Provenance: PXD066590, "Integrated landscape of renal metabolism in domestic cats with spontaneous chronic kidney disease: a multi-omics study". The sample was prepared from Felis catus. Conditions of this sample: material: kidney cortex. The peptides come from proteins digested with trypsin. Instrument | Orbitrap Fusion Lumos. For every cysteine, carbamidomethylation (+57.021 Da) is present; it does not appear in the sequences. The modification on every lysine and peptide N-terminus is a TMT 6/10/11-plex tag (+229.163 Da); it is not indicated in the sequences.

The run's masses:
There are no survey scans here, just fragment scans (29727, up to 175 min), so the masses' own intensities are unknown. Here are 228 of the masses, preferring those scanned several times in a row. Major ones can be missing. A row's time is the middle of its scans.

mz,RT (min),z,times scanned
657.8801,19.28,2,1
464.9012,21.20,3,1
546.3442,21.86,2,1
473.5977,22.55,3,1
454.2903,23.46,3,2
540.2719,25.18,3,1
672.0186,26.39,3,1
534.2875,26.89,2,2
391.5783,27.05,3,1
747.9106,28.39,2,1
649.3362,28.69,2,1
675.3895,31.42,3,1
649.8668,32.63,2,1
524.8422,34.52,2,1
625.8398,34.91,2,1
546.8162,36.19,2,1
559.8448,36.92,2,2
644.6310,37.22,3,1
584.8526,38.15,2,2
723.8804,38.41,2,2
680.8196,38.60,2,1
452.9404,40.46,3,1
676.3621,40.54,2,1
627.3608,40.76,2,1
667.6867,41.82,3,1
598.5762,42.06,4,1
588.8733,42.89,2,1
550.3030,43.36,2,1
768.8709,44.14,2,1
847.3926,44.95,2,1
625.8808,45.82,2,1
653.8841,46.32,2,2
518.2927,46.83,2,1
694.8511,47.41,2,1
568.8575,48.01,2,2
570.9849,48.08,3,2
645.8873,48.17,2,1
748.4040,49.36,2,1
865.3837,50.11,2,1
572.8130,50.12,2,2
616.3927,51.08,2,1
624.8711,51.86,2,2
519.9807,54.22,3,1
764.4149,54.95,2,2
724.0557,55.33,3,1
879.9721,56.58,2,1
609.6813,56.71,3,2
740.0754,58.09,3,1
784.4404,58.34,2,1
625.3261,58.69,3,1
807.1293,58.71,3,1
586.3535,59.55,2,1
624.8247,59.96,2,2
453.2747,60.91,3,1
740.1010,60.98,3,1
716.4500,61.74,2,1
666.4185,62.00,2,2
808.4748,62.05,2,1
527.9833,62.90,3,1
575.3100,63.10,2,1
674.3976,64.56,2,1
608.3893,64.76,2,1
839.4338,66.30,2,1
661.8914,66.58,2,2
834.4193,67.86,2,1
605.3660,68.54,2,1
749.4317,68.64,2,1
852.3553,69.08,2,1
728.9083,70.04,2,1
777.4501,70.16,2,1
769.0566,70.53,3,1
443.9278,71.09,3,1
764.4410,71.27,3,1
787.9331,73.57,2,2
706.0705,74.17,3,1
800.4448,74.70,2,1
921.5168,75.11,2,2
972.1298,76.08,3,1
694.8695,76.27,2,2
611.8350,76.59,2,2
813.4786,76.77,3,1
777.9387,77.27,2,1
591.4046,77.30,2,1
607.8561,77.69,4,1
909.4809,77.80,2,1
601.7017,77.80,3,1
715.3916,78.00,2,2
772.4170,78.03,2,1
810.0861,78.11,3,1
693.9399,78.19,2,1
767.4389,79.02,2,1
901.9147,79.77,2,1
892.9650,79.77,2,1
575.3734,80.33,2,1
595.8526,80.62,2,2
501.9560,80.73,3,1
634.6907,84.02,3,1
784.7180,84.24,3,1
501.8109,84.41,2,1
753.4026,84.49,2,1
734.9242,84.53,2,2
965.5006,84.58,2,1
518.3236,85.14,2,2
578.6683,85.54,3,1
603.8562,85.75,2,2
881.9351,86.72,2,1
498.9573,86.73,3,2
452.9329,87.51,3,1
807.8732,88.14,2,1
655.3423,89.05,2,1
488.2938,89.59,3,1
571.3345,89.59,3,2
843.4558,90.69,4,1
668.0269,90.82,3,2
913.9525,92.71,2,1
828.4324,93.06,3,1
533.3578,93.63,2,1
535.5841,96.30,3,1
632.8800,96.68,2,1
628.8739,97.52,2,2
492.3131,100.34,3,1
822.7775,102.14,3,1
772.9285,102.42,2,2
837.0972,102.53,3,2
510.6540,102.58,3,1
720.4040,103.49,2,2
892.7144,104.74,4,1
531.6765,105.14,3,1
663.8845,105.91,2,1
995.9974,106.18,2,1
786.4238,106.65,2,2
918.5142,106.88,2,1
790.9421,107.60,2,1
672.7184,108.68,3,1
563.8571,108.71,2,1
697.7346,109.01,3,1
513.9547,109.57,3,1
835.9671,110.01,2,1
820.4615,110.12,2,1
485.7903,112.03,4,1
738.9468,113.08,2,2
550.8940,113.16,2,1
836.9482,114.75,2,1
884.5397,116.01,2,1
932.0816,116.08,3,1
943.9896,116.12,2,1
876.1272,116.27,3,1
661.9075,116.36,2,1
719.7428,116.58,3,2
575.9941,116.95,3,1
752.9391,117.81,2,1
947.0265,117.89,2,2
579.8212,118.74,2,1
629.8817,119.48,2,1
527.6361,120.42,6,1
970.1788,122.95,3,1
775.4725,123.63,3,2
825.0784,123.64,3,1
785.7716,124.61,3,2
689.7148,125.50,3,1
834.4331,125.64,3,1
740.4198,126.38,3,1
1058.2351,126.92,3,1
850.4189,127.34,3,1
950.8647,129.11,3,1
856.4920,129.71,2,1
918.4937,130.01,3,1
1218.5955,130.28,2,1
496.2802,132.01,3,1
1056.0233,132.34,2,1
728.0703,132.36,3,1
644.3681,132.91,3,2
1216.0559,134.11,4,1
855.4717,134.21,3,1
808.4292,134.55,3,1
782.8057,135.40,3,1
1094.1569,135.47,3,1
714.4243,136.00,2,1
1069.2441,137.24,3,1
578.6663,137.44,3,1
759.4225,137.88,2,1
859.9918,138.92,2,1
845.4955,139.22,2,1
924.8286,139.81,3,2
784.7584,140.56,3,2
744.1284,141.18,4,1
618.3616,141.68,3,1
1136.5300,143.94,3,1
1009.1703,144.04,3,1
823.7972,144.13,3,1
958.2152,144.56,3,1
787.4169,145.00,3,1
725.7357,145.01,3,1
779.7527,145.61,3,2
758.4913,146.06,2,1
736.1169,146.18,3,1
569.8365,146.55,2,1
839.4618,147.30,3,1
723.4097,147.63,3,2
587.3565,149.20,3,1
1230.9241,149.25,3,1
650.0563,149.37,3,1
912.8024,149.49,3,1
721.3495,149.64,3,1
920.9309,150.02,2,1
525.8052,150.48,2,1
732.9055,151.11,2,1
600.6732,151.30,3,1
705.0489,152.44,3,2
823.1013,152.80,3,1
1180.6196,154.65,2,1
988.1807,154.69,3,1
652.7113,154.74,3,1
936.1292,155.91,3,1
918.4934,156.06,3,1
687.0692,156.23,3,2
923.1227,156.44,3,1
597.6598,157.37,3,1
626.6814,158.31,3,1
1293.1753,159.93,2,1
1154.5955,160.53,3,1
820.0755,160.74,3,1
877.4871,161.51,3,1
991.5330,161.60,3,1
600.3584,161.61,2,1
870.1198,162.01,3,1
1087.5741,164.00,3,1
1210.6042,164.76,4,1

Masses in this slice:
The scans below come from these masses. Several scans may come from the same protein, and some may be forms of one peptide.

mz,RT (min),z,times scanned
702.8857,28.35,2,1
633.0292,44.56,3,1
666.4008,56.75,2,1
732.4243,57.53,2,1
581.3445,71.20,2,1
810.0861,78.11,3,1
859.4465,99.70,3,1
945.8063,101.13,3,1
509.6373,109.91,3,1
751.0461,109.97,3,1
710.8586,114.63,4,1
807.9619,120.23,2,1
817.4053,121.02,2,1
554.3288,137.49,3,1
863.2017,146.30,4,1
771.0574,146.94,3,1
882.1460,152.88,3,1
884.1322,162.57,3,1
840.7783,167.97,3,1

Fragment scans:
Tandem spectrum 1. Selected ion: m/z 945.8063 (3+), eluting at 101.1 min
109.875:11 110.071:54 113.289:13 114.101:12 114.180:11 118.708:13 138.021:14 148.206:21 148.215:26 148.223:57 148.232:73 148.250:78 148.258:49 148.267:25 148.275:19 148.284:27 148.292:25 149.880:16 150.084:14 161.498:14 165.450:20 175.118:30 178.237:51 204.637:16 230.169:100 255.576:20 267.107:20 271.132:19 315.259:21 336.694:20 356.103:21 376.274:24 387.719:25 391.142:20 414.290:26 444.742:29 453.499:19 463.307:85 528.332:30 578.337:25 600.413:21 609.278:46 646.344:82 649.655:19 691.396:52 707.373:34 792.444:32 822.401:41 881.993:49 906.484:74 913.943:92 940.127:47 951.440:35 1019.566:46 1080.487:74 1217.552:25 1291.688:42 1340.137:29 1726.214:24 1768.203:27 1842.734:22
Top hit: LANYTNLSQGVVEHEEDEDSK (confident)
Interpreted peaks:
mz,ion
110.071,imm H
230.169,cleaved tag
315.259,a1
376.274,y1
414.290,b2
463.307,y2
528.332,b3
578.337,y3
609.278,y8^2
691.396,b4
707.373,y4
792.444,b5
822.401,y5
906.484,b6
940.127,prec-NH3^3
951.440,y6
1019.566,b7
1080.487,y7
1217.552,y8
1291.688,b10

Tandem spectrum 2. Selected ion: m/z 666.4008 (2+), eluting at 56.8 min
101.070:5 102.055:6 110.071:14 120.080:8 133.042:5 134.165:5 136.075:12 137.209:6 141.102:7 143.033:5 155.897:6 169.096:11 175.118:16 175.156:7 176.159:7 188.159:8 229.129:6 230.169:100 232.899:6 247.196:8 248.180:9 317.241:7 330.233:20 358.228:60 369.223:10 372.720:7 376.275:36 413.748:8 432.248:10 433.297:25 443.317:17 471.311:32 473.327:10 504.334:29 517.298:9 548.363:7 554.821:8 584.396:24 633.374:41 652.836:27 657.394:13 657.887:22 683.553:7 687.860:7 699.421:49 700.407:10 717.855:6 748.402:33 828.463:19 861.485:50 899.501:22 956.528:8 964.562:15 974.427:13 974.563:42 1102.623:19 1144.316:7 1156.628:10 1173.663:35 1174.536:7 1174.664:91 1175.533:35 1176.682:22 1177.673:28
Top hit: QVIEEAGK (likely); or QIVEEAGK (unlikely)
The order of two neighbouring residues is in doubt.
Interpreted peaks for the leading candidate:
mz,ion
101.070,imm Q
102.055,imm E
230.169,cleaved tag
330.233,a1
358.228,b1
376.275,y1
433.297,y2
504.334,y3
633.374,y4
657.394,prec-H2O^2
657.887,prec-NH3^2
699.421,b4
828.463,b5
899.501,b6
956.528,b7
974.563,y7

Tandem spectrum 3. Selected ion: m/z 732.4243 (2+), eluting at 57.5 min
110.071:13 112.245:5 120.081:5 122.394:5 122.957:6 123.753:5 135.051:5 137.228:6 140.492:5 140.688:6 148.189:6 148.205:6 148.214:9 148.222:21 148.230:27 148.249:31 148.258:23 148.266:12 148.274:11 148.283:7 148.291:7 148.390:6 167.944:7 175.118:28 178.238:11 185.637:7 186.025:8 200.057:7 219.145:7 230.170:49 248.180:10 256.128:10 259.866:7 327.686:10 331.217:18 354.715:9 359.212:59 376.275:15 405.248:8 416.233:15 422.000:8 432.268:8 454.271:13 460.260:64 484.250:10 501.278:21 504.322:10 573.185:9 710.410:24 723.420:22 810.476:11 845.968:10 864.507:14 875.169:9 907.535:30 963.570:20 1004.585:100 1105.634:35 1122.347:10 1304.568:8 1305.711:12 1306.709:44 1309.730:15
Top hit: ETPPPLVPSAAR (confident)
Interpreted peaks:
mz,ion
175.118,y1
230.170,cleaved tag
256.128,internal PSA
331.217,a1
359.212,b1
405.248,internal PPPL
432.268,a2
454.271,y9^2
460.260,b2
484.250,y5-NH3
501.278,y5
723.420,prec-H2O^2
810.476,y8
864.507,b6
907.535,y9
963.570,b7
1004.585,y10
1105.634,y11

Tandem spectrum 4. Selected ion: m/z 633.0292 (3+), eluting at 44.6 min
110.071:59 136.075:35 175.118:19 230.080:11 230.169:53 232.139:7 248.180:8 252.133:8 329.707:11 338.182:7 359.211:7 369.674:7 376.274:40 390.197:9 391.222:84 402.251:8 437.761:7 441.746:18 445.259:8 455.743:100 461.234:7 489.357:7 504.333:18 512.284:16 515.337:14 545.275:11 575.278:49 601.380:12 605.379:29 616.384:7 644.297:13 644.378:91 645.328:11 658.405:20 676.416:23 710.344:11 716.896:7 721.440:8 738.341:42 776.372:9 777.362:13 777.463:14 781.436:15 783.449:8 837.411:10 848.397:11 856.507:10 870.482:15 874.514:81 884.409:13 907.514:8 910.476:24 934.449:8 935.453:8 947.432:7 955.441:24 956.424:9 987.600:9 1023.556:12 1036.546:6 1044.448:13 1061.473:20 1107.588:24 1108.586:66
Top hit: ATIEHELPTATQK (confident)
Interpreted peaks:
mz,ion
110.071,imm H
230.169,cleaved tag
329.707,y4-H2O^2
376.274,y1
391.222,b5^2
402.251,b2
437.761,y6^2
455.743,b6^2
504.333,y2
512.284,b7^2
515.337,b3
605.379,y3
616.384,a4
644.378,b4
658.405,y4-H2O
676.416,y4
777.463,y5
781.436,b5
856.507,y6-H2O
874.514,y6
910.476,b6
987.600,y7
1023.556,b7

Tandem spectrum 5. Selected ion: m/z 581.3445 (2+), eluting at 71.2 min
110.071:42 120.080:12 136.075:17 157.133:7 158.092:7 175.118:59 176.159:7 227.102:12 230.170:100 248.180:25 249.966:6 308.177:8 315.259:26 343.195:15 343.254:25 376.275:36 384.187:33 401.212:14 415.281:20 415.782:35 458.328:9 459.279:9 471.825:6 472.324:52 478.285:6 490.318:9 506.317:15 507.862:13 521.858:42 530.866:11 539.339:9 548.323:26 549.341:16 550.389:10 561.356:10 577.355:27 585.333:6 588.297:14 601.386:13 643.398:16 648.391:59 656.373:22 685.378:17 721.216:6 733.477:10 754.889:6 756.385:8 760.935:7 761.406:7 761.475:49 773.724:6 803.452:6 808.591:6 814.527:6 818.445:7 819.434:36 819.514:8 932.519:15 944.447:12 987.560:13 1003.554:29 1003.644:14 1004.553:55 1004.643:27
Top hit: LYAALPER (confident)
Interpreted peaks:
mz,ion
136.075,imm Y
158.092,y1-NH3
175.118,y1
230.170,cleaved tag
315.259,a1
343.254,b1
384.187,y3-NH3
401.212,y3
506.317,b2
577.355,b3
585.333,y5
648.391,b4
656.373,y6
733.477,a5
761.475,b5
819.434,y7
987.560,b7

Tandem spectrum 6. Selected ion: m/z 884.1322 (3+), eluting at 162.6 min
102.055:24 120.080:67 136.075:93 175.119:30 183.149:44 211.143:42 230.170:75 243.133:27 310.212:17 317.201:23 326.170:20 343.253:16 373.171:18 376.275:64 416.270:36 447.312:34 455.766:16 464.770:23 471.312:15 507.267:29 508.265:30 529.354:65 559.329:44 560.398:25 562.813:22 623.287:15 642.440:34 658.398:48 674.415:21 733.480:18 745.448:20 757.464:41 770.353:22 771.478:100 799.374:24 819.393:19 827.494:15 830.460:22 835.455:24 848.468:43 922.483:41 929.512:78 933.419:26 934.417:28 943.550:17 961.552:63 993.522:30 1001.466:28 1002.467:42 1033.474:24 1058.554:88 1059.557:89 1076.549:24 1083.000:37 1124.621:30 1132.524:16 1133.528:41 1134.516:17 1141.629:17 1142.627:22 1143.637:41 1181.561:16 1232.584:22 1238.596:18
Top hit: QIFETIYYGALEASCDLAK (confident)
Interpreted peaks:
mz,ion
102.055,imm E
120.080,imm F
136.075,imm Y
230.170,cleaved tag
376.275,y1
447.312,y2
471.312,b2
560.398,y3
658.398,y4-NH3
830.460,b5-H2O
835.455,y5
848.468,b5
922.483,y6
943.550,b6-H2O
961.552,b6
993.522,y7
1124.621,b7

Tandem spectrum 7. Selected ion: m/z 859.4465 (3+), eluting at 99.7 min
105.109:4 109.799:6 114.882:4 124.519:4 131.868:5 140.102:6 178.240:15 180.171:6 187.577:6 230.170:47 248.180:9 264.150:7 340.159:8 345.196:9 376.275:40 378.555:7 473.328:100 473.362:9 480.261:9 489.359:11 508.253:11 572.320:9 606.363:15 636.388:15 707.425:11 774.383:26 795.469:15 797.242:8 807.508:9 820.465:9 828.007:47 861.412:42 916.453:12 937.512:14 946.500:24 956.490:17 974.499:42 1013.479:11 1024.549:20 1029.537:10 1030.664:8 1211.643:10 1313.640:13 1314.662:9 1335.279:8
Top hit: LNDSDSIPGGAGPAASTEAYPK (confident)
Interpreted peaks:
mz,ion
230.170,cleaved tag
340.159,internal PGGAG
376.275,y1
473.328,y2
572.320,b3
636.388,y3
707.425,y4
774.383,b5
861.412,b6
937.512,y6
946.500,a7
956.490,b7-H2O
974.499,b7
1024.549,y7
1313.640,b12

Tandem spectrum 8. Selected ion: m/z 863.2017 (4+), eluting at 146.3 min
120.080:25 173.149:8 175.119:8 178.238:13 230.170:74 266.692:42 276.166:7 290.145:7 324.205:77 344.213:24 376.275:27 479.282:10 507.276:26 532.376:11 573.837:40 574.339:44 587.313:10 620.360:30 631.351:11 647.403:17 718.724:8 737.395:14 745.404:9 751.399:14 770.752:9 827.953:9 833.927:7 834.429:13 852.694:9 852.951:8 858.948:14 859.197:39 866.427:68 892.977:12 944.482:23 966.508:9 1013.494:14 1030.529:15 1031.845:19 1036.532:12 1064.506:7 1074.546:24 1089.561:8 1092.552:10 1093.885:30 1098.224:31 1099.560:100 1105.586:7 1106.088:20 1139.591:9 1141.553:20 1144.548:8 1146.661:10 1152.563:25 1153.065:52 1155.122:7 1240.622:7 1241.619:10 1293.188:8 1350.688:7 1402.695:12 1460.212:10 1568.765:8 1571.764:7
Top hit: NYIMDFQVGKEFEEDLTGIDDRK (confident)
Interpreted peaks:
mz,ion
120.080,imm F
230.170,cleaved tag
266.692,y2^2
324.205,y3^2
344.213,b1
376.275,y1
479.282,a2
507.276,b2
532.376,y2
573.837,y8^2
574.339,y8^2+i
620.360,b3
631.351,y9^2
647.403,y3
737.395,y15^3
745.404,y4-NH3
751.399,b4
827.953,b10^2
833.927,y12^2
834.429,y12^2+i
858.948,prec-NH3^4
859.197,prec-NH3^4+i
866.427,b5
1013.494,b6
1030.529,b13^2
1105.586,y15^2
1141.553,b7
1146.661,y8
1152.563,b15^2
1153.065,b15^2+i
1155.122,y16^2
1240.622,b8
1241.619,b8+i

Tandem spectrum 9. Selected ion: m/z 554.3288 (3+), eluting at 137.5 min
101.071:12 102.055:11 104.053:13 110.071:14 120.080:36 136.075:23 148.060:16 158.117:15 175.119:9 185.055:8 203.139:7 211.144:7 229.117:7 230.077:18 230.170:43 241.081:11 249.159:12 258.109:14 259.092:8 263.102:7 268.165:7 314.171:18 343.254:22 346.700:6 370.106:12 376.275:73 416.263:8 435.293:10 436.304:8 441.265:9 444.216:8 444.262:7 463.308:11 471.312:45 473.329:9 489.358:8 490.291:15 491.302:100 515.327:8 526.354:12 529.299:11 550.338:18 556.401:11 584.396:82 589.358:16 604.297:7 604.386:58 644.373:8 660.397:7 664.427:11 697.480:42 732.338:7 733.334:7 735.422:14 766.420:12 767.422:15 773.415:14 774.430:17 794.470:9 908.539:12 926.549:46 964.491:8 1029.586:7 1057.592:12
Top hit: IQLINN[Deamidated]MLDK (likely); or IQLIN[Deamidated]NMLDK (unlikely)
Positional isomers that this scan does not fully resolve.
Interpreted peaks for the leading candidate:
mz,ion
101.071,imm Q
104.053,imm M
229.117,internal LD
230.077,internal NN[Deamidated]
230.170,cleaved tag
343.254,b1
376.275,y1
471.312,b2
491.302,y2
556.401,a3
584.396,b3
604.386,y3
697.480,b4
735.422,y4
908.539,b6-H2O
926.549,b6
964.491,y6
1057.592,b7

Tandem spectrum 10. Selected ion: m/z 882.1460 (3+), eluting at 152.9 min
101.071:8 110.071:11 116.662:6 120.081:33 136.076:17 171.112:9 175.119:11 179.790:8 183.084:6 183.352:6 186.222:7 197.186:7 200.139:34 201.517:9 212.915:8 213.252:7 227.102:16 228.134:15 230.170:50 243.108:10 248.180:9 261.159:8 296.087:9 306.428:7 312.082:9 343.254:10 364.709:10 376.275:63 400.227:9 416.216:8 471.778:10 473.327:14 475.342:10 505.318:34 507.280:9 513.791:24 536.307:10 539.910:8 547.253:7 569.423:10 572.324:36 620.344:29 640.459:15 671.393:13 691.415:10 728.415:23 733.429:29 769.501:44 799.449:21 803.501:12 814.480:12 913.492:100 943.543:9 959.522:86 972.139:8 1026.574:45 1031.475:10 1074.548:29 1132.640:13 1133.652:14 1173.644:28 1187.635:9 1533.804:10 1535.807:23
Top hit: NLDVGANIFIGNLDPEIDEK (confident)
Interpreted peaks:
mz,ion
120.081,imm F
171.112,internal IG
200.139,internal NI-CO
227.102,internal PE
228.134,internal NI
230.170,cleaved tag
243.108,internal GAN
261.159,internal IF
376.275,y1
505.318,y2
572.324,b3
620.344,y3
671.393,b4
728.415,b5
733.429,y4
799.449,b6
913.492,b7
959.522,y6
1026.574,b8
1074.548,y7
1173.644,b9
1187.635,y8

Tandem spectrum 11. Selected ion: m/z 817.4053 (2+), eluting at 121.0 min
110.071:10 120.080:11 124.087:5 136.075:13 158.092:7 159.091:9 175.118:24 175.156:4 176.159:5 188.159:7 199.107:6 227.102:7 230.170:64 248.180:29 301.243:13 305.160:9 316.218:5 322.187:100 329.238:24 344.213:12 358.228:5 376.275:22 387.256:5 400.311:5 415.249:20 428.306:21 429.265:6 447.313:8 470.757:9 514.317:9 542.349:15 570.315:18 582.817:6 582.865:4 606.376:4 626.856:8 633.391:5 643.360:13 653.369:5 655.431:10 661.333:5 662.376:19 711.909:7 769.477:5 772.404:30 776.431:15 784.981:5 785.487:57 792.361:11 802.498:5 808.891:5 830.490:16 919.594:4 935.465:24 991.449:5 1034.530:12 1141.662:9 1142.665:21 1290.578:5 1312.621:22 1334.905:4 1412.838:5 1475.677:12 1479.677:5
Top hit: NAVEEYVYDFR (confident)
Interpreted peaks:
mz,ion
120.080,imm F
136.075,imm Y
158.092,y1-NH3
175.118,y1
230.170,cleaved tag
305.160,y2-NH3
316.218,a1
322.187,y2
344.213,b1
387.256,a2
415.249,b2
514.317,b3
643.360,b4
772.404,b5
808.891,prec-NH3^2
935.465,b6
991.449,y7
1034.530,b7
1312.621,b9

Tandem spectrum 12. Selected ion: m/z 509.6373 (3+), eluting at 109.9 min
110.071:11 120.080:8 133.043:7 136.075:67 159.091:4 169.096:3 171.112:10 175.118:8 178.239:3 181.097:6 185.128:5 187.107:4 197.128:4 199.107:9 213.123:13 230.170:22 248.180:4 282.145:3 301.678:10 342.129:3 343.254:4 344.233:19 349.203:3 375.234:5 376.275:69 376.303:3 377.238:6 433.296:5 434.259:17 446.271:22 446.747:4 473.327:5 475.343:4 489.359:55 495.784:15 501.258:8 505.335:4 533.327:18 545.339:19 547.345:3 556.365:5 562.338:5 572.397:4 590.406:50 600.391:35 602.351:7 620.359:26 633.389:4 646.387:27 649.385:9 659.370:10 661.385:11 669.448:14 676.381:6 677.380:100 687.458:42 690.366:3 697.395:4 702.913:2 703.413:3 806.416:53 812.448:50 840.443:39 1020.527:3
Top hit: FGVSGYPTIK (confident)
Interpreted peaks:
mz,ion
120.080,imm F
136.075,imm Y
169.096,internal VS-H2O
171.112,internal PT-CO
181.097,internal PT-H2O
187.107,internal VS
199.107,internal PT
230.170,cleaved tag
344.233,y4^2
376.275,y1
377.238,b1
434.259,b2
489.359,y2
505.335,a3
533.327,b3
572.397,y3-H2O
590.406,y3
602.351,b4-H2O
620.359,b4
649.385,a5
659.370,b5-H2O
669.448,y4-H2O
677.380,b5
687.458,y4
812.448,a6
840.443,b6
1020.527,b8-H2O

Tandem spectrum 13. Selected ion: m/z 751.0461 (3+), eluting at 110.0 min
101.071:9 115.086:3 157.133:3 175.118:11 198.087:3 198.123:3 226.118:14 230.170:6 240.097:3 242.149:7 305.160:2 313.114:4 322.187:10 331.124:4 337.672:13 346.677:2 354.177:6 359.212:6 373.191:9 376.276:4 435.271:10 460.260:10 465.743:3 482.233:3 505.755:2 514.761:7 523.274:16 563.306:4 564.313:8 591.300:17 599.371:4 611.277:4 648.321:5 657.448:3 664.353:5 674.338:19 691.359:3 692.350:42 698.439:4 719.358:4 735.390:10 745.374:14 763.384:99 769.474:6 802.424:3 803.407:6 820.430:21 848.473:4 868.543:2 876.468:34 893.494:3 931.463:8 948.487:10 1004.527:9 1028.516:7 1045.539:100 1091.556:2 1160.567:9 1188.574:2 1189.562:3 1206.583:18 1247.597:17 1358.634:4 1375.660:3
Top hit: ETMTALQSDPQQQELFR (confident)
Interpreted peaks:
mz,ion
101.071,imm Q
175.118,y1
198.123,internal PQ-CO
226.118,internal PQ
230.170,cleaved tag
242.149,internal LQ
305.160,y2-NH3
313.114,internal QSD-H2O
322.187,y2
331.124,internal QSD
354.177,internal PQQ
359.212,b1
435.271,y3
460.260,b2
465.743,y7-H2O^2
482.233,internal PQQQ
514.761,y8-NH3^2
523.274,y8^2
563.306,a3
564.313,y4
591.300,b3
611.277,internal PQQQE
664.353,a4
674.338,b4-H2O
692.350,b4
735.390,a5
745.374,prec-NH3^3
763.384,b5
802.424,y6-H2O
803.407,y6-NH3
820.430,y6
848.473,a6
876.468,b6
931.463,y7-NH3
948.487,y7
1004.527,b7
1028.516,y8-NH3
1045.539,y8
1091.556,b8
1160.567,y9
1188.574,b9-H2O
1189.562,b9-NH3
1206.583,b9
1247.597,y10
1358.634,y11-NH3
1375.660,y11

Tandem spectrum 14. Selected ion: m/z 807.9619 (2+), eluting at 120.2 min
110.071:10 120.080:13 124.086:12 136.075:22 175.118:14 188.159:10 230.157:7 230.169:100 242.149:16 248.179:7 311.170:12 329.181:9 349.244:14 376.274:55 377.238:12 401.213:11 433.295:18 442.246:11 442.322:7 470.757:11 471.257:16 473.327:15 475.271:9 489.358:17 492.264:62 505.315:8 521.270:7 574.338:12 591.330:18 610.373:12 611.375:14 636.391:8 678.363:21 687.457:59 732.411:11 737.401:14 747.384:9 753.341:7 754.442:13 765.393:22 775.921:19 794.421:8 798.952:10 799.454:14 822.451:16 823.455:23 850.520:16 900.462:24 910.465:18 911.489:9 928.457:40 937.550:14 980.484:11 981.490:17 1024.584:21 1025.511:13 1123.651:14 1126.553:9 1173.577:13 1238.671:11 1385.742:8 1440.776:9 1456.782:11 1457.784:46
Top hit: FDVSSYPTLK (confident)
Interpreted peaks:
mz,ion
120.080,imm F
136.075,imm Y
230.169,cleaved tag
349.244,a1
376.274,y1
377.238,b1
489.358,y2
492.264,b2
591.330,b3
678.363,b4
687.457,y4
737.401,a5
747.384,b5-H2O
765.393,b5
798.952,prec-H2O^2
799.454,prec-H2O^2+i
850.520,y5
900.462,a6
928.457,b6
937.550,y6
1024.584,y7
1025.511,b7
1123.651,y8
1126.553,b8
1238.671,y9

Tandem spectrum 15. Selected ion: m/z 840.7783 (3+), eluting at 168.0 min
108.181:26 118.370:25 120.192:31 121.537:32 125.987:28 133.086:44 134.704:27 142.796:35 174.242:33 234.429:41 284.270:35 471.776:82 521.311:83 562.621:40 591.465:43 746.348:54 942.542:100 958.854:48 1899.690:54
Top hit: none found

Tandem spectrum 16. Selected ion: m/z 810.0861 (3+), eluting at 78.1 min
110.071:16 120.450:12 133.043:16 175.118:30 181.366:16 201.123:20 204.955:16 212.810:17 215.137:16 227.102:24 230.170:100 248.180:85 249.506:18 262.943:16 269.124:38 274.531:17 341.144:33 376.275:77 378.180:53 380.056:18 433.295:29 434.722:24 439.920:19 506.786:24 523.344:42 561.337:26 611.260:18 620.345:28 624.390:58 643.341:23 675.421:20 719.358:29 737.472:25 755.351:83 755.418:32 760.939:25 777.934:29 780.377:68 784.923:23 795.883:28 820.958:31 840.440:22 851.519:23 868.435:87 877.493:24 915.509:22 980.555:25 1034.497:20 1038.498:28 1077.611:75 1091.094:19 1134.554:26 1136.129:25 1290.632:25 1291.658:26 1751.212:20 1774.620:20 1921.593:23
Top hit: SHDADLPGNSGAPENLTFK (confident)
Interpreted peaks:
mz,ion
110.071,imm H
230.170,cleaved tag
269.124,internal PGN
341.144,internal PEN
376.275,y1
378.180,b5^2
434.722,b6^2
523.344,y2
624.390,y3
737.472,y4
755.351,b5
840.440,a6
851.519,y5
868.435,b6
980.555,y6
1077.611,y7

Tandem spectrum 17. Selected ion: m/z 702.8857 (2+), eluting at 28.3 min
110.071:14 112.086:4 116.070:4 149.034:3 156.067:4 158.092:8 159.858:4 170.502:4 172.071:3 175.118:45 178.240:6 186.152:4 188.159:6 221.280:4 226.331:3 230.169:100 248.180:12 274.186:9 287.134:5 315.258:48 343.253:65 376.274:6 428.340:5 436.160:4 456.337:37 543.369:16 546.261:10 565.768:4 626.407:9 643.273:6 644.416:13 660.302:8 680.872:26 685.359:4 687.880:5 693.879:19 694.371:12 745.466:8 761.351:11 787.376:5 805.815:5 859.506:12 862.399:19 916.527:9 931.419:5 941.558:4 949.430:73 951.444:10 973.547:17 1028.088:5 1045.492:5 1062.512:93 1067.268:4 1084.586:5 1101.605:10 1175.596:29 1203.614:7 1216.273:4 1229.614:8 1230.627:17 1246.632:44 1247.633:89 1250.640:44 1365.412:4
Top hit: IISTTNGGQER (confident)
Interpreted peaks:
mz,ion
112.086,imm R-NH3
158.092,y1-NH3
172.071,internal NG
175.118,y1
230.169,cleaved tag
287.134,y2-NH3
315.258,a1
343.253,b1
428.340,a2
456.337,b2
543.369,b3
546.261,y5
626.407,b4-H2O
643.273,y6-NH3
644.416,b4
660.302,y6
693.879,prec-H2O^2
694.371,prec-NH3^2
745.466,b5
761.351,y7
859.506,b6
862.399,y8
916.527,b7
931.419,y9-H2O
949.430,y9
973.547,b8
1045.492,y10-NH3
1062.512,y10
1084.586,b9-NH3
1101.605,b9

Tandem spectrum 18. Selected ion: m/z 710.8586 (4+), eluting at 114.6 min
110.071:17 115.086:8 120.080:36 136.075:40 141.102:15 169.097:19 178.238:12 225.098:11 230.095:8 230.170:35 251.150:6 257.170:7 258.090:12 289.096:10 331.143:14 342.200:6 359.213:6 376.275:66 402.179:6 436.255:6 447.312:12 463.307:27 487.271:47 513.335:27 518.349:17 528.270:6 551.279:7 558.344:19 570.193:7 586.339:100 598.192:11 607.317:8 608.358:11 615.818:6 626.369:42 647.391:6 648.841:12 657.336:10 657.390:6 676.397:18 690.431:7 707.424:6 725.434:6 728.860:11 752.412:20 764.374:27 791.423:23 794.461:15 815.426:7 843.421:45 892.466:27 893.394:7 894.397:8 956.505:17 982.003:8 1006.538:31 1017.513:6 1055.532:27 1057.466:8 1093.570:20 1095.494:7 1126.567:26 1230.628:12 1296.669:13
Top hit: EQVPCLGSNVACGLAYTDYHK (confident)
Interpreted peaks:
mz,ion
110.071,imm H
136.075,imm Y
230.095,internal PC-CO
230.170,cleaved tag
257.170,y2^2
258.090,internal PC
289.096,internal ACG
331.143,internal CLG
359.213,b1
376.275,y1
402.179,internal ACGL
487.271,b2
513.335,y2
528.270,y6^2
558.344,a3
586.339,b3
648.841,y9^2
676.397,y3
728.860,y10^2
764.374,y11^2
791.423,y4
815.426,a5
843.421,b5
892.466,y5
956.505,b6
1055.532,y6
1126.567,y7
1296.669,y9

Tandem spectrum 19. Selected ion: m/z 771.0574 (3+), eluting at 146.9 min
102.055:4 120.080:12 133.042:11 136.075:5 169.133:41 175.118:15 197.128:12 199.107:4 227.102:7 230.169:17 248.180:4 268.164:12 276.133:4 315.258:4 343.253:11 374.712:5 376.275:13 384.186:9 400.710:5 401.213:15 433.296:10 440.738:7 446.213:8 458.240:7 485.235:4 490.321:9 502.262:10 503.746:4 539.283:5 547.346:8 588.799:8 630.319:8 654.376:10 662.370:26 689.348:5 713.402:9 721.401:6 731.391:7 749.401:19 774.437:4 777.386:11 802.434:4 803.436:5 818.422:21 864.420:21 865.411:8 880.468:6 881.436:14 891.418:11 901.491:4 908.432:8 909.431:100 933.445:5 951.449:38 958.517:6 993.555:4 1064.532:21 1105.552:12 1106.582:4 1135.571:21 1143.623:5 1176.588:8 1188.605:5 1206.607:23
Top hit: LFGDSCPVAALSSFQTPER (confident)
Interpreted peaks:
mz,ion
102.055,imm E
120.080,imm F
133.042,imm C(cam)
169.133,internal PV-CO
175.118,y1
197.128,internal PV
199.107,internal TP
227.102,internal PE
230.169,cleaved tag
268.164,internal PVA
276.133,internal FQ
315.258,a1
343.253,b1
384.186,y3-NH3
401.213,y3
485.235,y4-NH3
490.321,b2
502.262,y4
547.346,b3
630.319,y5
662.370,b4
721.401,a5
731.391,b5-H2O
749.401,b5
777.386,y6
864.420,y7
881.436,a6
891.418,b6-H2O
909.431,b6
933.445,y8-H2O
951.449,y8
1064.532,y9
1105.552,b8
1135.571,y10
1176.588,b9
1188.605,y11-H2O
1206.607,y11

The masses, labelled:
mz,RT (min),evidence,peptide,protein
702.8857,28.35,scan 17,IISTTNGGQER,MAOB
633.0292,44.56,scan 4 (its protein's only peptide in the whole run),ATIEHELPTATQK,PPP1R21 (rests on one peptide)
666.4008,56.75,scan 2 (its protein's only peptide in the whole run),QVIEEAGK (uncertain),"DGKH, if the peptide is right (rests on one peptide)"
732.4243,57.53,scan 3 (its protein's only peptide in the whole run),ETPPPLVPSAAR,WDR77 (rests on one peptide)
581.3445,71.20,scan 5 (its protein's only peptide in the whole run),LYAALPER,DIO1 (rests on one peptide)
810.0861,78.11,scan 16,SHDADLPGNSGAPENLTFK,AFDN
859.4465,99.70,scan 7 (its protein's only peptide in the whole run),LNDSDSIPGGAGPAASTEAYPK,SNAP29 (rests on one peptide)
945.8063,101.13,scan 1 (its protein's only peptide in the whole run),LANYTNLSQGVVEHEEDEDSK,SLC12A7 (rests on one peptide)
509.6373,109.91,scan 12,FGVSGYPTIK,PDIA4
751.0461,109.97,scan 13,ETMTALQSDPQQQELFR,ACADVL
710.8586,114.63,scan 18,EQVPCLGSNVACGLAYTDYHK,ILVBL
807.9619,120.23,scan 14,FDVSSYPTLK,PDIA4
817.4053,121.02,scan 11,NAVEEYVYDFR,HSPA4L
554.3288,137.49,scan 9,IQLINN[Deamidated]MLDK (site uncertain),PGK1
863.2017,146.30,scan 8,NYIMDFQVGKEFEEDLTGIDDRK,RBP1
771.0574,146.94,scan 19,LFGDSCPVAALSSFQTPER,MAN2C1
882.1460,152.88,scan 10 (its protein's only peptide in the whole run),NLDVGANIFIGNLDPEIDEK,SF3B4 (rests on one peptide)
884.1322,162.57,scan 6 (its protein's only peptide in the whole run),QIFETIYYGALEASCDLAK,RRM1 (rests on one peptide)
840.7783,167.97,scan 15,not assigned,-

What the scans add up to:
- Scans 12 and 14: 2 peptides of Protein disulfide-isomerase (PDIA4, A0ABI8A4T8). These scans cover residues 282-291 and 397-406 of its 795 residues.